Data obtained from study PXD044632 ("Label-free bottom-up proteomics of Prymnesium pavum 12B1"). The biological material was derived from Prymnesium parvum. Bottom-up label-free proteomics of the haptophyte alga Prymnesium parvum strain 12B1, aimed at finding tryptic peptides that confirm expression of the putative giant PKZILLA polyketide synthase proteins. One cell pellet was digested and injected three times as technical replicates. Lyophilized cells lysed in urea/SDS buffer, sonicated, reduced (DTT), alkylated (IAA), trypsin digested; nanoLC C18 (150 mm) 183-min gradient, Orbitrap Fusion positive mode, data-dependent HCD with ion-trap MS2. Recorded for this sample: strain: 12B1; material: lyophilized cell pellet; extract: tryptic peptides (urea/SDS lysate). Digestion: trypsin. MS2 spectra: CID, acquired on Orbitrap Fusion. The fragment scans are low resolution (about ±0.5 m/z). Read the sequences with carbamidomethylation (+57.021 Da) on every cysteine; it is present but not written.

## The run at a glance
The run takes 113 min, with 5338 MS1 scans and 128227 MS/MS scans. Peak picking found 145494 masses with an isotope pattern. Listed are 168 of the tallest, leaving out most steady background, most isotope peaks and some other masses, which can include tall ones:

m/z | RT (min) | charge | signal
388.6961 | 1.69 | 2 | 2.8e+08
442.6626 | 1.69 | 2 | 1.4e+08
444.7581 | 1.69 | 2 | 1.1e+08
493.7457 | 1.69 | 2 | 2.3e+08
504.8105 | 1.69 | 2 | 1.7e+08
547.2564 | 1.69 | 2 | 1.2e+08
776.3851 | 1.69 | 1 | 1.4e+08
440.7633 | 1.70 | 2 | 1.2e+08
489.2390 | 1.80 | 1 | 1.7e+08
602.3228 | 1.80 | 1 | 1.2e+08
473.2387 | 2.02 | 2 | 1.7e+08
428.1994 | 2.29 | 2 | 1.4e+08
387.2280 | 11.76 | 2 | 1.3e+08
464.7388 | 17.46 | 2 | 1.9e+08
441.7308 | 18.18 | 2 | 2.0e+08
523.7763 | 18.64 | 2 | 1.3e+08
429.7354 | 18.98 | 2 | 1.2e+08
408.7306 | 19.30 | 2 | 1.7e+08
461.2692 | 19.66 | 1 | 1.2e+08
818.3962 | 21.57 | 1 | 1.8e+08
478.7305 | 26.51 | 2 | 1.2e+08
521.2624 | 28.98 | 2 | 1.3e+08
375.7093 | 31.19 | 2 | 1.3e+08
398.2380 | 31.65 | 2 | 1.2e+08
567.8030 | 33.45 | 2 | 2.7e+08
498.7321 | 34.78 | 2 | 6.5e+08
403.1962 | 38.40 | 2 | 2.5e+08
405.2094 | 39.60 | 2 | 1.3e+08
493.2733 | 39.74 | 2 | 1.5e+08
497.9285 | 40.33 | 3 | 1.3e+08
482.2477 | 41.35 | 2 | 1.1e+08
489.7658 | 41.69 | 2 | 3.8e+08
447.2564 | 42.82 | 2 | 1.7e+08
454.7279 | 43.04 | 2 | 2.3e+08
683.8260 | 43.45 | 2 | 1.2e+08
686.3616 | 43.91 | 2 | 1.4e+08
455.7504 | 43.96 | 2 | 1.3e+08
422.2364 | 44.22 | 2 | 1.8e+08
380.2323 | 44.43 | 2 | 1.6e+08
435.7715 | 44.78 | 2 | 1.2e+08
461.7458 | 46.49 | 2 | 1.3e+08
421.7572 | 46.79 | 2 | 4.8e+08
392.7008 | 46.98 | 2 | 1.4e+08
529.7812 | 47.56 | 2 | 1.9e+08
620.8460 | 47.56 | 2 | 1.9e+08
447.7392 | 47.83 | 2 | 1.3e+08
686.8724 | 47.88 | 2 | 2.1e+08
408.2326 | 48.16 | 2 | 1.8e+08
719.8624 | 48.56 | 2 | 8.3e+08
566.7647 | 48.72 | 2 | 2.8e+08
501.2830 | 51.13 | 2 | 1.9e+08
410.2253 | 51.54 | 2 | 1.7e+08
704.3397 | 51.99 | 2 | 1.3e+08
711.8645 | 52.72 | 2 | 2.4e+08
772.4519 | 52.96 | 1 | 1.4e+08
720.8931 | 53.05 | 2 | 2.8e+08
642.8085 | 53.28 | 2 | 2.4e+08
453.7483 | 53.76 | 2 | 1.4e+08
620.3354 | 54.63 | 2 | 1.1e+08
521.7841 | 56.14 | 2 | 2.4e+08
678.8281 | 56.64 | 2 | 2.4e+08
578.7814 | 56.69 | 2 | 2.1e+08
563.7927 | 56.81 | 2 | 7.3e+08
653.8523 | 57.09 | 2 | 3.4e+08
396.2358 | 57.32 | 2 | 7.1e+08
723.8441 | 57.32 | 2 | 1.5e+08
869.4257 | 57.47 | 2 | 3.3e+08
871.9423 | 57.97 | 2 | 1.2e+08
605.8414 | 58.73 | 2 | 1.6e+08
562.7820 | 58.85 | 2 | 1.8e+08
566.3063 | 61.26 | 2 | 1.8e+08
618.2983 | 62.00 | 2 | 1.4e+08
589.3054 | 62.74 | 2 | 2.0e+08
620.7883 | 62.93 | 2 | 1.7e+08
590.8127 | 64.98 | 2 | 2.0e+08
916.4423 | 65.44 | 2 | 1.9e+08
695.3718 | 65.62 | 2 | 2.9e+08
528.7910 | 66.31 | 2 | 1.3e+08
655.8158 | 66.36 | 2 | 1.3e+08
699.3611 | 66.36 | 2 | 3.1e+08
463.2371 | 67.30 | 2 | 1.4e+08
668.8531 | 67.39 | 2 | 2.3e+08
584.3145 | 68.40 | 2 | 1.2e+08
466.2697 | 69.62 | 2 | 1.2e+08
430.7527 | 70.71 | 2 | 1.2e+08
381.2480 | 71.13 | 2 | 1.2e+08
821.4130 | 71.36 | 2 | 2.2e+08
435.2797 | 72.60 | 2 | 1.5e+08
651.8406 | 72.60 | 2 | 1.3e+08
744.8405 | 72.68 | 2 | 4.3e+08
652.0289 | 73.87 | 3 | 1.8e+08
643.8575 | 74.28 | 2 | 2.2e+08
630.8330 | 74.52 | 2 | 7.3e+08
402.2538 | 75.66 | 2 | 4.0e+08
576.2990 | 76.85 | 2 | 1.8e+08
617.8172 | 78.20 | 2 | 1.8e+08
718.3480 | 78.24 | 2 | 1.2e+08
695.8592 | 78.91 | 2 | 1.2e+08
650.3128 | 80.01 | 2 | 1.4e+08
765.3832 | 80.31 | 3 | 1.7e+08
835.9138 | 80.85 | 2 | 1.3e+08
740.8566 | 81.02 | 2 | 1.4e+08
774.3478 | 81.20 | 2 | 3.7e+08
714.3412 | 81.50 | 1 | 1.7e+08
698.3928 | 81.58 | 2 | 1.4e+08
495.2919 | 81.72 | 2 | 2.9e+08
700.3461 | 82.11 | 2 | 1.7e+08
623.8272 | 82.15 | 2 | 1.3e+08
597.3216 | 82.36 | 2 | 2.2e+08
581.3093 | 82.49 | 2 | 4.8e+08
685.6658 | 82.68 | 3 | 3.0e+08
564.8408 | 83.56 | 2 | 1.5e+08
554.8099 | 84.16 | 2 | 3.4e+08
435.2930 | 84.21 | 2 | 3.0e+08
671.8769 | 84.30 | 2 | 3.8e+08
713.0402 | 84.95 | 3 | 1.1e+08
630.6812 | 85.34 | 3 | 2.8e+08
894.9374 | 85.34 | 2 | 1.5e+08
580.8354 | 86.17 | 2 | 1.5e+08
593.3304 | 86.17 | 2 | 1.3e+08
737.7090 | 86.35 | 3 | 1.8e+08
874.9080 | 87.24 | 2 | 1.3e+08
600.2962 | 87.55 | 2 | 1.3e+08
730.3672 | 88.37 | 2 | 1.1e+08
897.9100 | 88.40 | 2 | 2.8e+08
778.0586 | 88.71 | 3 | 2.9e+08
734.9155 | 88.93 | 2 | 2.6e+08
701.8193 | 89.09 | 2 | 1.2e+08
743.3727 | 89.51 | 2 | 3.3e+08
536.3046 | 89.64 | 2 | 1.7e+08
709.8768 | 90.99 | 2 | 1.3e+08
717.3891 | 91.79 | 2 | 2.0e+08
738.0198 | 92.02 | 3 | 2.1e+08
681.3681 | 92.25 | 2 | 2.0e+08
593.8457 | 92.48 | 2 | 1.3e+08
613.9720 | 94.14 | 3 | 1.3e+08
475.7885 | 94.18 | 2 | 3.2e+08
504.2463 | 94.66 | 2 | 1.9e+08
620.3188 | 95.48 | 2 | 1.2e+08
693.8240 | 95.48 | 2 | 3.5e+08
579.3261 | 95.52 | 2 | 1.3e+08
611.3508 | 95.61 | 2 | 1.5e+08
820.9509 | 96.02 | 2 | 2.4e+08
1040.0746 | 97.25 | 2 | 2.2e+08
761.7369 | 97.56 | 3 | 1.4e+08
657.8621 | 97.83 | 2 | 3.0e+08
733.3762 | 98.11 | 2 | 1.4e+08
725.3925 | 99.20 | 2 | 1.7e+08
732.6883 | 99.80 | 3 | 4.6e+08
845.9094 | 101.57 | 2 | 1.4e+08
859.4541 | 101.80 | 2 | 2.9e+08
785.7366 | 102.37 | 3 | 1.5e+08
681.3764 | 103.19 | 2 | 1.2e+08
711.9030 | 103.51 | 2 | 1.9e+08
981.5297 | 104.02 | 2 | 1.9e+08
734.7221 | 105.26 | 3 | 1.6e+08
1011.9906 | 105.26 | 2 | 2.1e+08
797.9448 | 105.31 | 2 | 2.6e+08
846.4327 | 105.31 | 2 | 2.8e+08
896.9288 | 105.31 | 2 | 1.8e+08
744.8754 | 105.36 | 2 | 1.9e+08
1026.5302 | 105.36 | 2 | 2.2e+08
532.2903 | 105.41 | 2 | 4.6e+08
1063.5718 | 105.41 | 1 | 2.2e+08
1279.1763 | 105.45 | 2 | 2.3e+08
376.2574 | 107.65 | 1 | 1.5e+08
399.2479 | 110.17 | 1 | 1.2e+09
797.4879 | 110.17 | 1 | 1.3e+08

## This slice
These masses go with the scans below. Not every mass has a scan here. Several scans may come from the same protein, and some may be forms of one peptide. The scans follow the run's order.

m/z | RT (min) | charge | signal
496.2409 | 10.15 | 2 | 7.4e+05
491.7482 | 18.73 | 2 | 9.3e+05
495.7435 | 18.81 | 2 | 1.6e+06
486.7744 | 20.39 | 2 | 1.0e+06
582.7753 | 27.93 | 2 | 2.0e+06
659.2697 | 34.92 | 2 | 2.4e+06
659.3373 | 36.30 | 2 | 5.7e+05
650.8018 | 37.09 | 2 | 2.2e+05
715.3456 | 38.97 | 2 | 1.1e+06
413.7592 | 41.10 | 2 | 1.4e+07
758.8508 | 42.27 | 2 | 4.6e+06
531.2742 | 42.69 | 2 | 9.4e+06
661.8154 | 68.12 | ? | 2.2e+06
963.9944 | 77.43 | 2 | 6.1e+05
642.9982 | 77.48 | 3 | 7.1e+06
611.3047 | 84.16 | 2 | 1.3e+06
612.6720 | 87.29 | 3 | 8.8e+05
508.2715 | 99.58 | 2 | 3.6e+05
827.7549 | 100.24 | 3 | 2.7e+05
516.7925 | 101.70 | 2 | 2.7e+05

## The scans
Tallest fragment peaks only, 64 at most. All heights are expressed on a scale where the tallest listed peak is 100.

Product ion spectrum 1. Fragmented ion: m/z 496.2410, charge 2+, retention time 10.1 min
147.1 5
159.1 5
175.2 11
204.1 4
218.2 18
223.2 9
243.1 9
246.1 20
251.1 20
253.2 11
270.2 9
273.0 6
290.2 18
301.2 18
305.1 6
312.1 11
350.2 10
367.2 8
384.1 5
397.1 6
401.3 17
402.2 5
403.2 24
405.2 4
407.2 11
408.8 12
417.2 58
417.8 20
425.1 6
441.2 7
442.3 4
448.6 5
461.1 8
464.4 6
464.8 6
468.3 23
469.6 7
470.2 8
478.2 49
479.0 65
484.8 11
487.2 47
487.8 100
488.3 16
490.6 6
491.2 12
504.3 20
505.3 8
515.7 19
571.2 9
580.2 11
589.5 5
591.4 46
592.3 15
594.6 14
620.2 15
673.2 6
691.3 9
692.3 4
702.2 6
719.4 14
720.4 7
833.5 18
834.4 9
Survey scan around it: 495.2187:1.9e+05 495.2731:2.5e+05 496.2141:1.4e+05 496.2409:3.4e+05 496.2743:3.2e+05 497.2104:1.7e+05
Candidate: SANQSTIDR [high, 99%]
Annotation: 417.2 y7++ | 487.2 precursor-H2O++ | 591.4 y5 | 403.2 y3 | 504.3 y4 | 290.2 y2 | 833.5 y7 | 401.3 b4 | 592.3 y5 isotope | 719.4 y6 | 175.2 y1 | 571.2 b6-H2O | 834.4 y7 isotope | 470.2 b5-H2O | 505.3 y4 isotope | 720.4 y6 isotope | 402.2 b4 isotope | 159.1 b2 | 384.1 b4-NH3

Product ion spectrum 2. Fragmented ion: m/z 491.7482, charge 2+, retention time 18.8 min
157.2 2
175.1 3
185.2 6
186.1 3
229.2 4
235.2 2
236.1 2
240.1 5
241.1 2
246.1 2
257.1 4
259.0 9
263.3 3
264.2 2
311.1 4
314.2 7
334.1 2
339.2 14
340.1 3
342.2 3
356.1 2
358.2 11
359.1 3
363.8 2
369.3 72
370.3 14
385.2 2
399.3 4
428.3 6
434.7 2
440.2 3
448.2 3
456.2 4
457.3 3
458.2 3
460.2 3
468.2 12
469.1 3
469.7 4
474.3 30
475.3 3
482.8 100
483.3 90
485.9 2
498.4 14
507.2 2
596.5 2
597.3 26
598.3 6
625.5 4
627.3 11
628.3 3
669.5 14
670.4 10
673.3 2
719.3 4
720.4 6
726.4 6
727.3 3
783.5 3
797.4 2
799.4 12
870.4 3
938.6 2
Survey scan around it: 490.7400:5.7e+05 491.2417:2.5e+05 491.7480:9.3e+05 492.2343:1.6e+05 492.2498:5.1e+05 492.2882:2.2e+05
Candidate: QQVEEPPR [high, 98%]
Annotation: 482.8 precursor-H2O++ | 369.3 y3 | 597.3 b5-NH3 | 370.3 y3 isotope | 339.2 b3-NH3 | 498.4 y4 | 468.2 b4-NH3 | 627.3 y5 | 598.3 b5-NH3 isotope | 726.4 y6 | 240.1 b2-NH3 | 229.2 a2 | 257.1 b2 | 175.1 y1 | 469.1 b4-NH3 isotope | 727.3 y6 isotope | 628.3 y5 isotope | 157.2 y1-H2O

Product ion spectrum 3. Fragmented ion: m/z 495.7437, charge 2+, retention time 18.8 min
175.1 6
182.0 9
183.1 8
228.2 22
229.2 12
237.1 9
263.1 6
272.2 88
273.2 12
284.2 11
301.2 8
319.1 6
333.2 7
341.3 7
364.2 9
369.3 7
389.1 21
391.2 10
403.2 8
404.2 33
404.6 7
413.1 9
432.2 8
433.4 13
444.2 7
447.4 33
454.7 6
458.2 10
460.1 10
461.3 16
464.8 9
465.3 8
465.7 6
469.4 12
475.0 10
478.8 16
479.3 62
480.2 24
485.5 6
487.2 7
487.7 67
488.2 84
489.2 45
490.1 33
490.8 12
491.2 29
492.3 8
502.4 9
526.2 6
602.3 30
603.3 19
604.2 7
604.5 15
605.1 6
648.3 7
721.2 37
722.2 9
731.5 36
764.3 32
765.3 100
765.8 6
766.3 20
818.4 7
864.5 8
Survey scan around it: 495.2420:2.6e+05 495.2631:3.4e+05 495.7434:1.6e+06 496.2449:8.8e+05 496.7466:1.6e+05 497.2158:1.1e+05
Candidate: none found

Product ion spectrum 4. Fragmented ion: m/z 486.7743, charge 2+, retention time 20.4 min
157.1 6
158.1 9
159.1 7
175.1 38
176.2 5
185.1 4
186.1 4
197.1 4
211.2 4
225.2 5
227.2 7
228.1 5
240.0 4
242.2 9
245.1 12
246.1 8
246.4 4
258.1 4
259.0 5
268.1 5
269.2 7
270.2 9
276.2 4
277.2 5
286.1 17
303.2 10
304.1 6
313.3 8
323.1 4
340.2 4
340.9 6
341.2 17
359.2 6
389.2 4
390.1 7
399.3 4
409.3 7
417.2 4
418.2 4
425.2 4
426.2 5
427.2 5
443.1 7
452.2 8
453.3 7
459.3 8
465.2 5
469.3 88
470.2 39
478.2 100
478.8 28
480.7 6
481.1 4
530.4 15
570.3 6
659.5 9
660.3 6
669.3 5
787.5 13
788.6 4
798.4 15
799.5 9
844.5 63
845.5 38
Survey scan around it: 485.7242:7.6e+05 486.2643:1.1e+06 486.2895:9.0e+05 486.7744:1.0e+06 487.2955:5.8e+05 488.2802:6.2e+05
Candidate: KGQELLER [high, 99%]
Annotation: 478.2 precursor-H2O++ | 844.5 y7 | 845.5 y7 isotope | 175.1 y1 | 286.1 a3 or y2-H2O | 798.4 b7 | 530.4 y4 | 787.5 y6 | 158.1 a2 or y1-NH3 | 799.5 b7 isotope | 659.5 y5 | 304.1 y2 | 426.2 b4-NH3 | 186.1 b2 | 425.2 b4-H2O | 399.3 y3-H2O | 788.6 y6 isotope

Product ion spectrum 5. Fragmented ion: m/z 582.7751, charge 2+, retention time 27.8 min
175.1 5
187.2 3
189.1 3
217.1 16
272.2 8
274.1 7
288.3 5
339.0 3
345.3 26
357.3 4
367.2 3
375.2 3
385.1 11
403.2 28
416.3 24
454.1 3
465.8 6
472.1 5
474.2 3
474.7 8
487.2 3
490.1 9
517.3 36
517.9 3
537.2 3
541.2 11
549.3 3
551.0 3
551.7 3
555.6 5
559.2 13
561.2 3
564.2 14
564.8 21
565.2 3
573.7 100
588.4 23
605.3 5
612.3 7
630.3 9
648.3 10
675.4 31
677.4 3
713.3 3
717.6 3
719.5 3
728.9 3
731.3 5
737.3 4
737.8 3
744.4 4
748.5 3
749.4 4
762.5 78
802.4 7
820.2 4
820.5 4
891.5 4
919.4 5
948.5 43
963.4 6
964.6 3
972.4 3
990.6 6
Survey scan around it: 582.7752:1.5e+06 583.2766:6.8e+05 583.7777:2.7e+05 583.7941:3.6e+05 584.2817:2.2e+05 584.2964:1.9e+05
Candidate: TDGESSATAGLR [high, 99%]
Annotation: 573.7 precursor-H2O++ | 762.5 y8 | 948.5 y10 | 517.3 y5 | 675.4 y7 | 403.2 b4 | 345.3 y3 | 416.3 y4 | 588.4 y6 | 217.1 b2 | 559.2 b6-H2O | 385.1 b4-H2O | 648.3 b7 | 630.3 b7-H2O | 490.1 b5 | 474.7 y10++ | 802.4 b9-H2O | 274.1 b3 | 990.6 b11 | 288.3 y2 | 472.1 b5-H2O | 175.1 y1 | 731.3 b8-H2O | 749.4 b8 | 891.5 y9 | 744.4 y8-H2O | 375.2 a4 | 972.4 b11-H2O | 189.1 a2

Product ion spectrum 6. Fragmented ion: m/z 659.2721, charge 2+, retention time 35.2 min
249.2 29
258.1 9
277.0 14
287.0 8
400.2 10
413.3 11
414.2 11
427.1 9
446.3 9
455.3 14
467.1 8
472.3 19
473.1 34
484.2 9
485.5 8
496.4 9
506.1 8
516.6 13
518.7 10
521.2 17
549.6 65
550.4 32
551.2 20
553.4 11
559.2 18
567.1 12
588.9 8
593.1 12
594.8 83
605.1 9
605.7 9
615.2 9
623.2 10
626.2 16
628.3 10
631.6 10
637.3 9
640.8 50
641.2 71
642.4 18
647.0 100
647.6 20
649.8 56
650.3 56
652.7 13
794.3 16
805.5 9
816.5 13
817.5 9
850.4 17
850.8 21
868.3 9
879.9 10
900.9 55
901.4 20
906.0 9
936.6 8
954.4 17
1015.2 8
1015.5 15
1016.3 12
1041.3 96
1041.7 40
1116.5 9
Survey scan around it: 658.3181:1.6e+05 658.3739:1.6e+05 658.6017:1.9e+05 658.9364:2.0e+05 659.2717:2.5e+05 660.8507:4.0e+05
Candidate: YISCGADGTMDK [fairly high, 90%]
Annotation: 1041.3 y10 | 650.3 precursor-H2O++ | 249.2 a2 | 954.4 y9 | 521.2 y10++ | 794.3 y8 | 277.0 b2 | 506.1 b4-H2O

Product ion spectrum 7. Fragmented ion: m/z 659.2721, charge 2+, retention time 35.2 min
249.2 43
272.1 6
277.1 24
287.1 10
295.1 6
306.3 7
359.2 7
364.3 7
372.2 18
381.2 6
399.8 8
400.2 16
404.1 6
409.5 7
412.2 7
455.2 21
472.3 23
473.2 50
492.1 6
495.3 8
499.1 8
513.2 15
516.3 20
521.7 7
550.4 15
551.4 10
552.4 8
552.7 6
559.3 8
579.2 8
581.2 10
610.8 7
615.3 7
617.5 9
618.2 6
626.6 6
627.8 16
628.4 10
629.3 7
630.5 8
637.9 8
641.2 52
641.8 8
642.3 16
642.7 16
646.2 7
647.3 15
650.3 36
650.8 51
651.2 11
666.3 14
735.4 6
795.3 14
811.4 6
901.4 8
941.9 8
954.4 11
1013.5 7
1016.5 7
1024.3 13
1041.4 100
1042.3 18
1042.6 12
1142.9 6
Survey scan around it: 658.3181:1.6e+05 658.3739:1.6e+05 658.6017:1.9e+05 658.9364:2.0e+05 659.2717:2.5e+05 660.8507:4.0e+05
Same precursor as scan 6 and at about the same time. Recurring here: scan 6's b2, y9 and y10.
Candidate: YISCGADGTMDK [fairly high, 90%]
Annotation: 1041.4 y10 | 249.2 a2 | 650.3 precursor-H2O++ | 277.1 b2 | 1042.3 y10 isotope | 666.3 y6 | 1024.3 y10-NH3 | 954.4 y9 | 581.2 b5 | 364.3 b3

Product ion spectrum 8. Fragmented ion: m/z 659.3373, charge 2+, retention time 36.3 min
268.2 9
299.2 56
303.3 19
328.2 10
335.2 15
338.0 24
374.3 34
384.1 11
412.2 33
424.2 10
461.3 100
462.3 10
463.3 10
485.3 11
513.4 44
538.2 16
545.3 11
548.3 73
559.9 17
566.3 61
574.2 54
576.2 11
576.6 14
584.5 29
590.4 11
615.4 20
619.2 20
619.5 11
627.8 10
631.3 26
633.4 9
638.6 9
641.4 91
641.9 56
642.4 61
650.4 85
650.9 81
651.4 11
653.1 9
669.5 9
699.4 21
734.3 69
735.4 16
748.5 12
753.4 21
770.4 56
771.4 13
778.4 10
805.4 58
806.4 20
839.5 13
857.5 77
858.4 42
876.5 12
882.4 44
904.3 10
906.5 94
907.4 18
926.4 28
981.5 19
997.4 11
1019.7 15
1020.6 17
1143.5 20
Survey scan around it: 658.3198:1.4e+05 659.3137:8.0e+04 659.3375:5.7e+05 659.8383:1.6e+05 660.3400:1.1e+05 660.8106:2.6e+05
Candidate: AVQITADASSAQR [high, 99%]
Annotation: 461.3 y4 | 906.5 y9 | 650.4 precursor-H2O++ | 857.5 b9 | 548.3 y5 | 734.3 y7 | 566.3 b6-H2O | 805.4 y8 | 299.2 b3 | 770.4 b8 | 574.2 y11++ | 513.4 b5 | 858.4 b9 isotope | 374.3 y3 | 412.2 b4 | 584.5 b6 | 926.4 b10-H2O | 699.4 b7 | 753.4 b8-NH3 | 806.4 y8 isotope | 1143.5 b12 | 303.3 y2 | 907.4 y9 isotope | 735.4 y7 isotope | 1019.7 y10 | 771.4 b8 isotope | 839.5 b9-H2O | 485.3 a5 | 462.3 y4 isotope

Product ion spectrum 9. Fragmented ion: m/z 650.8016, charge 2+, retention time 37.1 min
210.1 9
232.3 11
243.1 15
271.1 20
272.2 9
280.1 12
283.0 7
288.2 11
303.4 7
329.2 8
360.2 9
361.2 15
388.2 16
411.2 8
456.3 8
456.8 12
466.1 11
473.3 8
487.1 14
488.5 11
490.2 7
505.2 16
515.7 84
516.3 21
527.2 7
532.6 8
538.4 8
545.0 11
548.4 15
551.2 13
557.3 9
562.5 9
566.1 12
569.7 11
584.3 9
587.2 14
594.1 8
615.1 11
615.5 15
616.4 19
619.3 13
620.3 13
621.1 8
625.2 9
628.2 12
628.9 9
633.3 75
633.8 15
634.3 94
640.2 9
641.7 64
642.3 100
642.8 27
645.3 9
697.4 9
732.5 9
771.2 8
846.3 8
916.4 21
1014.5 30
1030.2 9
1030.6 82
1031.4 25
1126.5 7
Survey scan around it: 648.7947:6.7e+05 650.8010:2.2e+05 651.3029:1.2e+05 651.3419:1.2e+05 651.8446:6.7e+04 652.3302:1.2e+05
Candidate: GAAAPSDGWQQGR [high, 99%]
Annotation: 515.7 y9++ | 1030.6 y9 | 641.7 precursor-H2O++ | 1031.4 y9 isotope | 916.4 y8-NH3 | 271.1 b4 | 243.1 a4 | 551.2 y10++ | 488.5 y4 | 232.3 y2 | 360.2 y3 | 846.3 y7 | 1126.5 b12

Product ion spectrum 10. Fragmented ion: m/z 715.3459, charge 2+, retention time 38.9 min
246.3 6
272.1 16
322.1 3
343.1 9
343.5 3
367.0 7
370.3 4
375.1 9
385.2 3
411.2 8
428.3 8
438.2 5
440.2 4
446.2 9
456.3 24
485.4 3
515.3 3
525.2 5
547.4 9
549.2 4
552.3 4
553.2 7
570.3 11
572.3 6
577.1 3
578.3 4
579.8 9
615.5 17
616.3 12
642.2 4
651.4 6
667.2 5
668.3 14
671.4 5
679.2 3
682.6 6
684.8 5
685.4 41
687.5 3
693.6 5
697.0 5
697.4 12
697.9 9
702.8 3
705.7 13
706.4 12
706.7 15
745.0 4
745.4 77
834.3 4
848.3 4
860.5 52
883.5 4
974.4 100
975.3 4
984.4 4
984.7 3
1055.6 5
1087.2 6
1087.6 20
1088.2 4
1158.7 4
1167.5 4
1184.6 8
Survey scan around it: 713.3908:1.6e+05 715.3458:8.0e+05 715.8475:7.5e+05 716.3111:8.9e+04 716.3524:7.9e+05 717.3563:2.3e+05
Candidate: AEAALNDPTTAEAR [high, 99%]
Annotation: 974.4 y9 | 745.4 y7 | 860.5 y8 | 685.4 b7 | 456.3 b5 | 1087.6 y10 | 615.5 y12++ | 272.1 b3 | 668.3 b7-NH3 | 706.4 precursor-H2O++ | 570.3 b6 | 446.2 y4 | 579.8 y11++ | 375.1 y3 | 343.1 b4 | 547.4 y5 | 1184.6 b12 | 246.3 y2 | 1055.6 b11 | 438.2 b5-H2O | 667.2 b7-H2O | 883.5 b9 | 1158.7 y11 | 984.4 b10 | 552.3 b6-H2O | 1167.5 b12-NH3 | 975.3 y9 isotope

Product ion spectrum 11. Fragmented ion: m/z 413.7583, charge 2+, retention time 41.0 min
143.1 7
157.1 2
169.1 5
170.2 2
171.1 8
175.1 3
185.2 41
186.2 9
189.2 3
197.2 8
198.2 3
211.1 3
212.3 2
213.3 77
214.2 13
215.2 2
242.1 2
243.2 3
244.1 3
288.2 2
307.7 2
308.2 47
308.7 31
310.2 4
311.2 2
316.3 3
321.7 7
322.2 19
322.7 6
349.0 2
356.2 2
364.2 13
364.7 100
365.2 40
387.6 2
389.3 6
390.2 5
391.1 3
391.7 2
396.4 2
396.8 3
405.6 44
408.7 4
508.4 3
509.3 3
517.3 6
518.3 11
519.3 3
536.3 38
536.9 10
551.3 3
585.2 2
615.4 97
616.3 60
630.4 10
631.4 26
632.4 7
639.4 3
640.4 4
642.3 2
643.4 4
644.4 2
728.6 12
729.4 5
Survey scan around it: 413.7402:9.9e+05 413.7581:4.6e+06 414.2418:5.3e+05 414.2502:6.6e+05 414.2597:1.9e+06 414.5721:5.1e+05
Candidate: AIGPVLTR [very low, 35%]; else IVPGATLR [very low, 5%]
Annotation for the leading candidate: 405.6 precursor-NH3++ | 185.2 b2 | 389.3 y3 | 175.1 y1 | 551.3 b6 | 242.1 b3

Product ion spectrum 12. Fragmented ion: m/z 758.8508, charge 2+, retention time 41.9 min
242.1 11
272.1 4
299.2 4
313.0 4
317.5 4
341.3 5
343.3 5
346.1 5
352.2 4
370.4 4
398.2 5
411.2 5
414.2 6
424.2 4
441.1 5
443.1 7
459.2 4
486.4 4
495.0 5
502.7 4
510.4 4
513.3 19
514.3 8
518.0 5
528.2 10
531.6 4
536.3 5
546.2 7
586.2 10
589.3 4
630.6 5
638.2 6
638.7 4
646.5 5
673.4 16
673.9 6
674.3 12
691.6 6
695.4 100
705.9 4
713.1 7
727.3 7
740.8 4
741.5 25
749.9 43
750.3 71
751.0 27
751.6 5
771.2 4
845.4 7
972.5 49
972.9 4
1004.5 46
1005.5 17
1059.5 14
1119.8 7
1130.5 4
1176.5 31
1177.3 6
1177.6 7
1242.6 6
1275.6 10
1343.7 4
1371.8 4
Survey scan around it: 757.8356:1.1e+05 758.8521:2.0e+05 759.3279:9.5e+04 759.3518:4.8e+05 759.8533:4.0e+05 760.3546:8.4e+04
Candidate: GIAVGDPCTDNAAQK [high, 99%]
Annotation: 750.3 precursor-H2O++ | 1004.5 y9 | 1176.5 y11 | 513.3 b6 | 1005.5 y9 isotope | 242.1 b3 | 1275.6 y12 | 514.3 b6 isotope | 1242.6 b13 | 673.9 y13++ | 1177.3 y11 isotope | 398.2 b5 | 341.3 b4 | 346.1 y3 | 502.7 y9++ | 370.4 a5

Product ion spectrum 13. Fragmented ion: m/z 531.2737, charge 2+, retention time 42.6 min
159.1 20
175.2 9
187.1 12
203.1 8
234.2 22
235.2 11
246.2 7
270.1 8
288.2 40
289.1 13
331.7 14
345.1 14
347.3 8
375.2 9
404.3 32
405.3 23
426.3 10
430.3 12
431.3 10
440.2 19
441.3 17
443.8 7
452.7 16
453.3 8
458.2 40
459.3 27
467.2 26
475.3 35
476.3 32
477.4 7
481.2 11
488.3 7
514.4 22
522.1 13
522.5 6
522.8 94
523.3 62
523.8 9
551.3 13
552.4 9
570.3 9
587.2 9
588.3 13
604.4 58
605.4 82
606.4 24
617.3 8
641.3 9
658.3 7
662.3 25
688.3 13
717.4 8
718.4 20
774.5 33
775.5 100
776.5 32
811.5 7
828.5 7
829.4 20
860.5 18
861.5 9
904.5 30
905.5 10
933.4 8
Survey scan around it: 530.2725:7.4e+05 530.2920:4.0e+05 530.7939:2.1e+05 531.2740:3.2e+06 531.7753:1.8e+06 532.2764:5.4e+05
Candidate: TGEGLEAGLSK [high, 99%]
Annotation: 604.4 y6 | 288.2 b3 | 458.2 b5 | 475.3 y5 | 774.5 y8 | 404.3 y4 | 234.2 y2 | 159.1 b2 | 440.2 b5-H2O | 345.1 b4 | 430.3 a5 | 587.2 b6 | 717.4 y7 | 270.1 b3-H2O | 347.3 y3 | 811.5 b9-NH3 | 658.3 b7 | 828.5 b9 | 522.5 precursor-H2O++

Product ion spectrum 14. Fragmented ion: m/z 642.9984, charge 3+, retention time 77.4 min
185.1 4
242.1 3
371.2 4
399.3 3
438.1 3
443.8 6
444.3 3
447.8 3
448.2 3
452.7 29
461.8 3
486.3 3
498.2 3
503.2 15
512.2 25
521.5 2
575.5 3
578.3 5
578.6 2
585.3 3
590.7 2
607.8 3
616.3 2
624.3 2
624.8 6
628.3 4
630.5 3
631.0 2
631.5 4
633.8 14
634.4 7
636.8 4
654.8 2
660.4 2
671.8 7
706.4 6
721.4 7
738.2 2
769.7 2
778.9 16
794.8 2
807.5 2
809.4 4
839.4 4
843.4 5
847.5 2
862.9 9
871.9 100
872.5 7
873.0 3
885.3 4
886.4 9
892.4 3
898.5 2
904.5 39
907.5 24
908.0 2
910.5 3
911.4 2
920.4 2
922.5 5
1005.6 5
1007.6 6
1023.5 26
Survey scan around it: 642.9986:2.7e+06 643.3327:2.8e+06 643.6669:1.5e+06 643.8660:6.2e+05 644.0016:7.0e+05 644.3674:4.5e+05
Candidate: LAGEDVSHITPTQGFNIK [high, 99%]
Annotation: 871.9 y16++ | 904.5 y8 | 452.7 b9-H2O++ or y8++ | 1023.5 b10 | 512.2 b10++ | 907.5 y17++ | 778.9 y14++ | 862.9 y16-H2O++ | 886.4 y8-H2O | 721.4 y13++ | 671.8 y12++ | 706.4 y6 | 578.3 y5 | 843.4 y15++ | 922.5 b9 | 1005.6 y9 | 809.4 b8 | 628.3 y11++ | 371.2 b4 | 185.1 b2 | 585.3 b6 | 486.3 b5 | 242.1 b3 | 461.8 b9++ | 807.5 y7

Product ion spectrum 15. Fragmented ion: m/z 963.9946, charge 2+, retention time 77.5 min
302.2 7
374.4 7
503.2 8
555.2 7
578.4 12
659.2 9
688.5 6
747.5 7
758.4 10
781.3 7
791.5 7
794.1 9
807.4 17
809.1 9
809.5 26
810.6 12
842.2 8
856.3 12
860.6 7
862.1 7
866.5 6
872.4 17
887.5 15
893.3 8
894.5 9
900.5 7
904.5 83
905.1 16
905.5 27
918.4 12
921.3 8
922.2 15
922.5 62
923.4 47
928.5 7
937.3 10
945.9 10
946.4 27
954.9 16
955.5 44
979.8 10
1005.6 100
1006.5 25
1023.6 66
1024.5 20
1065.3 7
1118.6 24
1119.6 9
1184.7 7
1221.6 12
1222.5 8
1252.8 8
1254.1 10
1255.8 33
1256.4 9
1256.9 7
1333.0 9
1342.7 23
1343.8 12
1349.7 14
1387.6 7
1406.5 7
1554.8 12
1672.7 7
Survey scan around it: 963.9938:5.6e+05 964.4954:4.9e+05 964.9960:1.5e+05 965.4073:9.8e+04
Same neutral mass as scan 14, in a different charge state and at about the same time. Shared peaks include that scan's b8, b9, b10, y5, y7, y8, y9 and y16++.
Candidate: LAGEDVSHITPTQGFNIK [high, 99%]
Annotation: 1005.6 y9 | 904.5 y8 | 1023.6 b10 | 922.5 b9 | 923.4 b9 isotope | 955.5 precursor-H2O++ | 1255.8 y11 | 809.5 b8 | 1006.5 y9 isotope | 1118.6 y10 | 1342.7 y12 | 1024.5 b10 isotope | 807.4 y7 | 872.4 y16++ | 887.5 y8-NH3 | 1349.7 b13 | 1221.6 b12 | 810.6 b8 isotope | 578.4 y5 | 1343.8 y12 isotope | 894.5 a9 | 1119.6 y10 isotope | 1222.5 b12 isotope | 374.4 y3 | 791.5 b8-H2O | 1406.5 b14 | 781.3 a8 | 688.5 y6-H2O

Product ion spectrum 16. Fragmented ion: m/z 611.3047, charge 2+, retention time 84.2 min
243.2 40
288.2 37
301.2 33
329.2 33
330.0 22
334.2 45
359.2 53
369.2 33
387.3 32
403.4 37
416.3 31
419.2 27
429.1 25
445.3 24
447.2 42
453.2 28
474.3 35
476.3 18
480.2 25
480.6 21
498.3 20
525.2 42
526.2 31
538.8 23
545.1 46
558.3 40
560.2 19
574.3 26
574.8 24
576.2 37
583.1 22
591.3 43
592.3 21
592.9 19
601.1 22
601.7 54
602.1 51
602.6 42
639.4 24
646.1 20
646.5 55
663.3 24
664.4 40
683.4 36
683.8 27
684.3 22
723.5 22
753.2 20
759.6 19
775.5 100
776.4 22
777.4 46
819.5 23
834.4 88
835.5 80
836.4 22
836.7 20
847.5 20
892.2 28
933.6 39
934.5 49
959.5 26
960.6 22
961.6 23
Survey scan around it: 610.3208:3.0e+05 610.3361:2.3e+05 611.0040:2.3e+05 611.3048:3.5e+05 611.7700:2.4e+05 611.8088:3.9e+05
Candidate: FDALETAADLR [high, 99%]
Annotation: 775.5 y7 | 646.5 y6 | 602.1 precursor-H2O++ | 934.5 b9 | 545.1 y5 | 334.2 b3 | 447.2 b4 | 576.2 b5 | 403.4 y3 | 288.2 y2 | 474.3 y4 | 419.2 a4 | 959.5 y9 | 429.1 b4-H2O | 819.5 b8 | 776.4 y7 isotope | 480.6 y9++

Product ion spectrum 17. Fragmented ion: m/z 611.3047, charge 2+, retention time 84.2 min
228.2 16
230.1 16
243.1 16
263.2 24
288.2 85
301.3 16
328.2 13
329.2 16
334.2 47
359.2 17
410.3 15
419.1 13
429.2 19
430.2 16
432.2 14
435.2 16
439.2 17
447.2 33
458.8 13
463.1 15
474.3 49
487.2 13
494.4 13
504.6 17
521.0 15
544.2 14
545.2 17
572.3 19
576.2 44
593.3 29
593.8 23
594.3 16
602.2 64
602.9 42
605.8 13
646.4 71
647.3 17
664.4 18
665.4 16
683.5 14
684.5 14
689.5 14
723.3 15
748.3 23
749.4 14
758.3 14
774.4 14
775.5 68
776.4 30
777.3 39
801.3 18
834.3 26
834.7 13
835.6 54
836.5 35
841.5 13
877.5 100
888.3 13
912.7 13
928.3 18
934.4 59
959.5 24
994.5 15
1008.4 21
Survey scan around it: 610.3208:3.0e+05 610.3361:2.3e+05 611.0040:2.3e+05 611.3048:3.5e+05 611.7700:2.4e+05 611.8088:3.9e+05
Same precursor as scan 16 and at about the same time. Recurring here: scan 16's b4, b5, b9, y2, y4, y6, y7 and y9.
Candidate: FDALETAADLR [high, 99%]
Annotation: 288.2 y2 | 646.4 y6 | 775.5 y7 | 602.2 precursor-H2O++ | 934.4 b9 | 474.3 y4 | 334.2 b3 | 576.2 b5 | 447.2 b4 | 776.4 y7 isotope | 959.5 y9 | 263.2 b2 | 748.3 b7 | 429.2 b4-H2O | 801.3 b8-H2O | 647.3 y6 isotope | 749.4 b7 isotope

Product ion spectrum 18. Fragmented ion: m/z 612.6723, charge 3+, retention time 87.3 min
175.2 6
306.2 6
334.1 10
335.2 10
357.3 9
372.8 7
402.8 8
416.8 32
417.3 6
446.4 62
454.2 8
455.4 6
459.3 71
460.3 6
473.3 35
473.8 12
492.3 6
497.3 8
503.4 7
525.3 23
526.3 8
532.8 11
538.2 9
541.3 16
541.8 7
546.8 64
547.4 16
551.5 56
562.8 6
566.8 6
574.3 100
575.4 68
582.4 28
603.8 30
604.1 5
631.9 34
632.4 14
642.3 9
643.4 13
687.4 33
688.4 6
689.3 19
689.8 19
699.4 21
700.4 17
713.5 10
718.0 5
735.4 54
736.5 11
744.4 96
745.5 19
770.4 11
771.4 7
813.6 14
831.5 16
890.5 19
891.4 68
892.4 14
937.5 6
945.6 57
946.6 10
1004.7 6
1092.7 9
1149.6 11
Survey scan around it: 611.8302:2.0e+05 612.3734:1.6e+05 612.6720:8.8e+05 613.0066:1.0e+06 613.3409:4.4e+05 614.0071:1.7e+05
Candidate: VIHTANVPIFGIDGNIR [high, 99%]
Annotation: 574.3 y5 | 744.4 y7 | 459.3 y4 | 891.4 y8 | 546.8 b10++ | 446.4 y8++ | 945.6 b9 | 551.5 y10++ | 735.4 b7 | 473.3 b9++ | 631.9 b12++ | 687.4 y6 | 416.8 b8++ | 745.5 y7 isotope | 689.3 b13++ | 831.5 b16++ | 892.4 y8 isotope | 1149.6 b11 | 736.5 b7 isotope | 946.6 b9 isotope | 1092.7 b10 | 372.8 y7++ | 1004.7 y9 | 688.4 y6 isotope | 460.3 y4 isotope | 175.2 y1 | 718.0 b14++

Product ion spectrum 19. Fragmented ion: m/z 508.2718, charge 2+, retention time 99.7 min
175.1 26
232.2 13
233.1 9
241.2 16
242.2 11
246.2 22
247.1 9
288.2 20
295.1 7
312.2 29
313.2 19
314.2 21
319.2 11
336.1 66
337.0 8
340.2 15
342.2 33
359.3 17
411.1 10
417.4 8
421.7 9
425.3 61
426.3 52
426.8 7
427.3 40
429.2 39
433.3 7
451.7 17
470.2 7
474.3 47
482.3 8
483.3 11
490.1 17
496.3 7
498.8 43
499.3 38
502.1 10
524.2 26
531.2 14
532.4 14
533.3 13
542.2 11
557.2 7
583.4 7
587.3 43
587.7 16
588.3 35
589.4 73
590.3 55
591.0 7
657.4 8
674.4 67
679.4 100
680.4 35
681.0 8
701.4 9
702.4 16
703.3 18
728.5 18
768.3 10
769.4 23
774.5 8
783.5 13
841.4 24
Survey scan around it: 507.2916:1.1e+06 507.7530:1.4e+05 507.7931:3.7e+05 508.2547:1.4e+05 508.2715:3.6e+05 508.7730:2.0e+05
Candidate: (ac)-ADLSLDALR [high, 99%]
Annotation: 674.4 y6 | 474.3 y4 | 587.3 y5 | 429.2 b4 | 499.3 precursor-H2O++ | 342.2 b3 | 175.1 y1 | 524.2 b5-H2O | 841.4 b8 | 314.2 a3 | 288.2 y2 | 728.5 b7 | 359.3 y3 | 451.7 y8++ | 542.2 b5 | 657.4 b6 or y6-NH3

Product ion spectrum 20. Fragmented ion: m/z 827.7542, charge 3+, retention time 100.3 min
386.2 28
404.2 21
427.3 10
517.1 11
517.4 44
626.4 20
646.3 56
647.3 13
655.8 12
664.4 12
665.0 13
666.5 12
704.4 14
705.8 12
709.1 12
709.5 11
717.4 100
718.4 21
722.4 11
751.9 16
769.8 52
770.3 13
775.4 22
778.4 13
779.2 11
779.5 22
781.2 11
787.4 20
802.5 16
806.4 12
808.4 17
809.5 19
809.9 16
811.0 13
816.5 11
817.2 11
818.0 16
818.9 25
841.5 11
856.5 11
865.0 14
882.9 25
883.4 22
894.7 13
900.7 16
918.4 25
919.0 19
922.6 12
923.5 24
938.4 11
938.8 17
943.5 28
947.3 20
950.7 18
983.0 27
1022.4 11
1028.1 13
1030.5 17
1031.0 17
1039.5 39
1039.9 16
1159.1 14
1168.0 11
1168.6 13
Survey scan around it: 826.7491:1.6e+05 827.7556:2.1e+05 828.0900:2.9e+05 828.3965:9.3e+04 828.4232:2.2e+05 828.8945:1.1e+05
Candidate: LVANHMLSTGEQQELLAELEQK [high, 99%]
Annotation: 717.4 y6 | 646.3 y5 | 769.8 b14++ | 517.4 y4 | 1039.5 b19++ | 386.2 y3-H2O | 943.5 y8 | 983.0 b18++ | 882.9 b16++ | 918.4 b17++ | 779.5 b7 | 404.2 y3 | 718.4 y6 isotope | 808.4 y14++ | 647.3 y5 isotope | 665.0 y11++ | 705.8 b13++

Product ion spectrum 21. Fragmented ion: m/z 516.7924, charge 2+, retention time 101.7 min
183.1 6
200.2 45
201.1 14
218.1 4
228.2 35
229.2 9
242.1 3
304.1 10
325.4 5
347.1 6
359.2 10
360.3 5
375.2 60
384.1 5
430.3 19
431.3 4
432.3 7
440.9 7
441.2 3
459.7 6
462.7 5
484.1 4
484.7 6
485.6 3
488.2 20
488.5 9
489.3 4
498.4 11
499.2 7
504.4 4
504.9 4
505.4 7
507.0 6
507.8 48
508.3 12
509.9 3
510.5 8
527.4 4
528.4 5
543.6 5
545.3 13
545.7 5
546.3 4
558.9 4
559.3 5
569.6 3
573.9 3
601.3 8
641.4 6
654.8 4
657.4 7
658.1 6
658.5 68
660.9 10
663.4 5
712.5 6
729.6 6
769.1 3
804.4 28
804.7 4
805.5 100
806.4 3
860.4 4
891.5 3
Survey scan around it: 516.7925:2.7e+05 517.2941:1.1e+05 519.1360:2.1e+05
Candidate: NLFGLLAER [high, 99%]
Annotation: 805.5 y7 | 658.5 y6 | 375.2 y3 or b3 | 507.8 precursor-H2O++ | 200.2 a2 | 228.2 b2 | 488.2 y4 | 545.3 b5 | 304.1 y2 | 601.3 y5 | 432.3 b4 | 729.6 b7 | 712.5 b7-NH3 | 527.4 b5-H2O | 806.4 y7 isotope

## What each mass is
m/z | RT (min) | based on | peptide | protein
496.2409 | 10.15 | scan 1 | SANQSTIDR | histidine kinase (A0AB34IPK4)
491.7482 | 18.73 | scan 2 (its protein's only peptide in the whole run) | QQVEEPPR | SFR19-like C-terminal domain-containing protein (A0AB34JQ16) (rests on one peptide)
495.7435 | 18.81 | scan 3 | unlabelled | -
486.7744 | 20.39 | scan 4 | KGQELLER | Uncharacterized protein (A0AB34JCI1)
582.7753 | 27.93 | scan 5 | TDGESSATAGLR | Uncharacterized protein (A0AB34JCI1)
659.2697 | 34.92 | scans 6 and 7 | YISCGADGTMDK | histidine kinase (A0AB34IPK4)
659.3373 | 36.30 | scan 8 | AVQITADASSAQR | Uncharacterized protein (A0AB34JJD8)
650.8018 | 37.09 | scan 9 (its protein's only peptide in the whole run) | GAAAPSDGWQQGR | AAA+ ATPase domain-containing protein (A0AB34JQG8) (rests on one peptide)
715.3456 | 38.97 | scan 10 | AEAALNDPTTAEAR | histidine kinase (A0AB34IPK4)
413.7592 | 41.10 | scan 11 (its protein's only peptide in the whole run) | AIGPVLTR (only a guess) | Rab-GAP TBC domain-containing protein (A0AB34K6J5), if the peptide is right (rests on one peptide)
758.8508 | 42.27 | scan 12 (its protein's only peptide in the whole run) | GIAVGDPCTDNAAQK | Carboxypeptidase (A0AB34J3N0) (rests on one peptide)
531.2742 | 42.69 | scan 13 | TGEGLEAGLSK | ADP-ribosylation factor-like protein 3 (A0AB34JJJ3)
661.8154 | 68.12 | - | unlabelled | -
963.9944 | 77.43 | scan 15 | LAGEDVSHITPTQGFNIK | ADP-ribosylation factor-like protein 3 (A0AB34JJJ3)
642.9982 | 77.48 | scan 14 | LAGEDVSHITPTQGFNIK | ADP-ribosylation factor-like protein 3 (A0AB34JJJ3)
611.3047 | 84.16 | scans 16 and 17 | FDALETAADLR | histidine kinase (A0AB34IPK4)
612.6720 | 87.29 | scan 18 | VIHTANVPIFGIDGNIR | histidine kinase (A0AB34IPK4)
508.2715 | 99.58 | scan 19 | (ac)-ADLSLDALR | Anaphase-promoting complex subunit 6 (A0AB34K7T0)
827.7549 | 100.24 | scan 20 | LVANHMLSTGEQQELLAELEQK | Anaphase-promoting complex subunit 6 (A0AB34K7T0)
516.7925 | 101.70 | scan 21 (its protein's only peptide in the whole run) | NLFGLLAER | Uncharacterized protein (A0AB34K6A1) (rests on one peptide)

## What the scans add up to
- Scans 1, 6, 7, 10, 16, 17 and 18: 5 peptides of histidine kinase (AB1Y20_010447, A0AB34IPK4). These scans cover residues 14-27, 328-338, 340-356, 927-935 and 938-949 of its 1080 residues.
- Scans 4 and 5: 2 peptides of Uncharacterized protein (AB1Y20_003257, A0AB34JCI1). These scans cover residues 59-70 and 125-132 of its 217 residues.
- Scans 13, 14 and 15: 2 peptides of ADP-ribosylation factor-like protein 3 (AB1Y20_022692, A0AB34JJJ3). These scans cover residues 36-53 and 161-171 of its 179 residues.
- Scans 19 and 20: 2 peptides of Anaphase-promoting complex subunit 6 (AB1Y20_000297, A0AB34K7T0). These scans cover residues 2-10 and 161-182 of its 576 residues.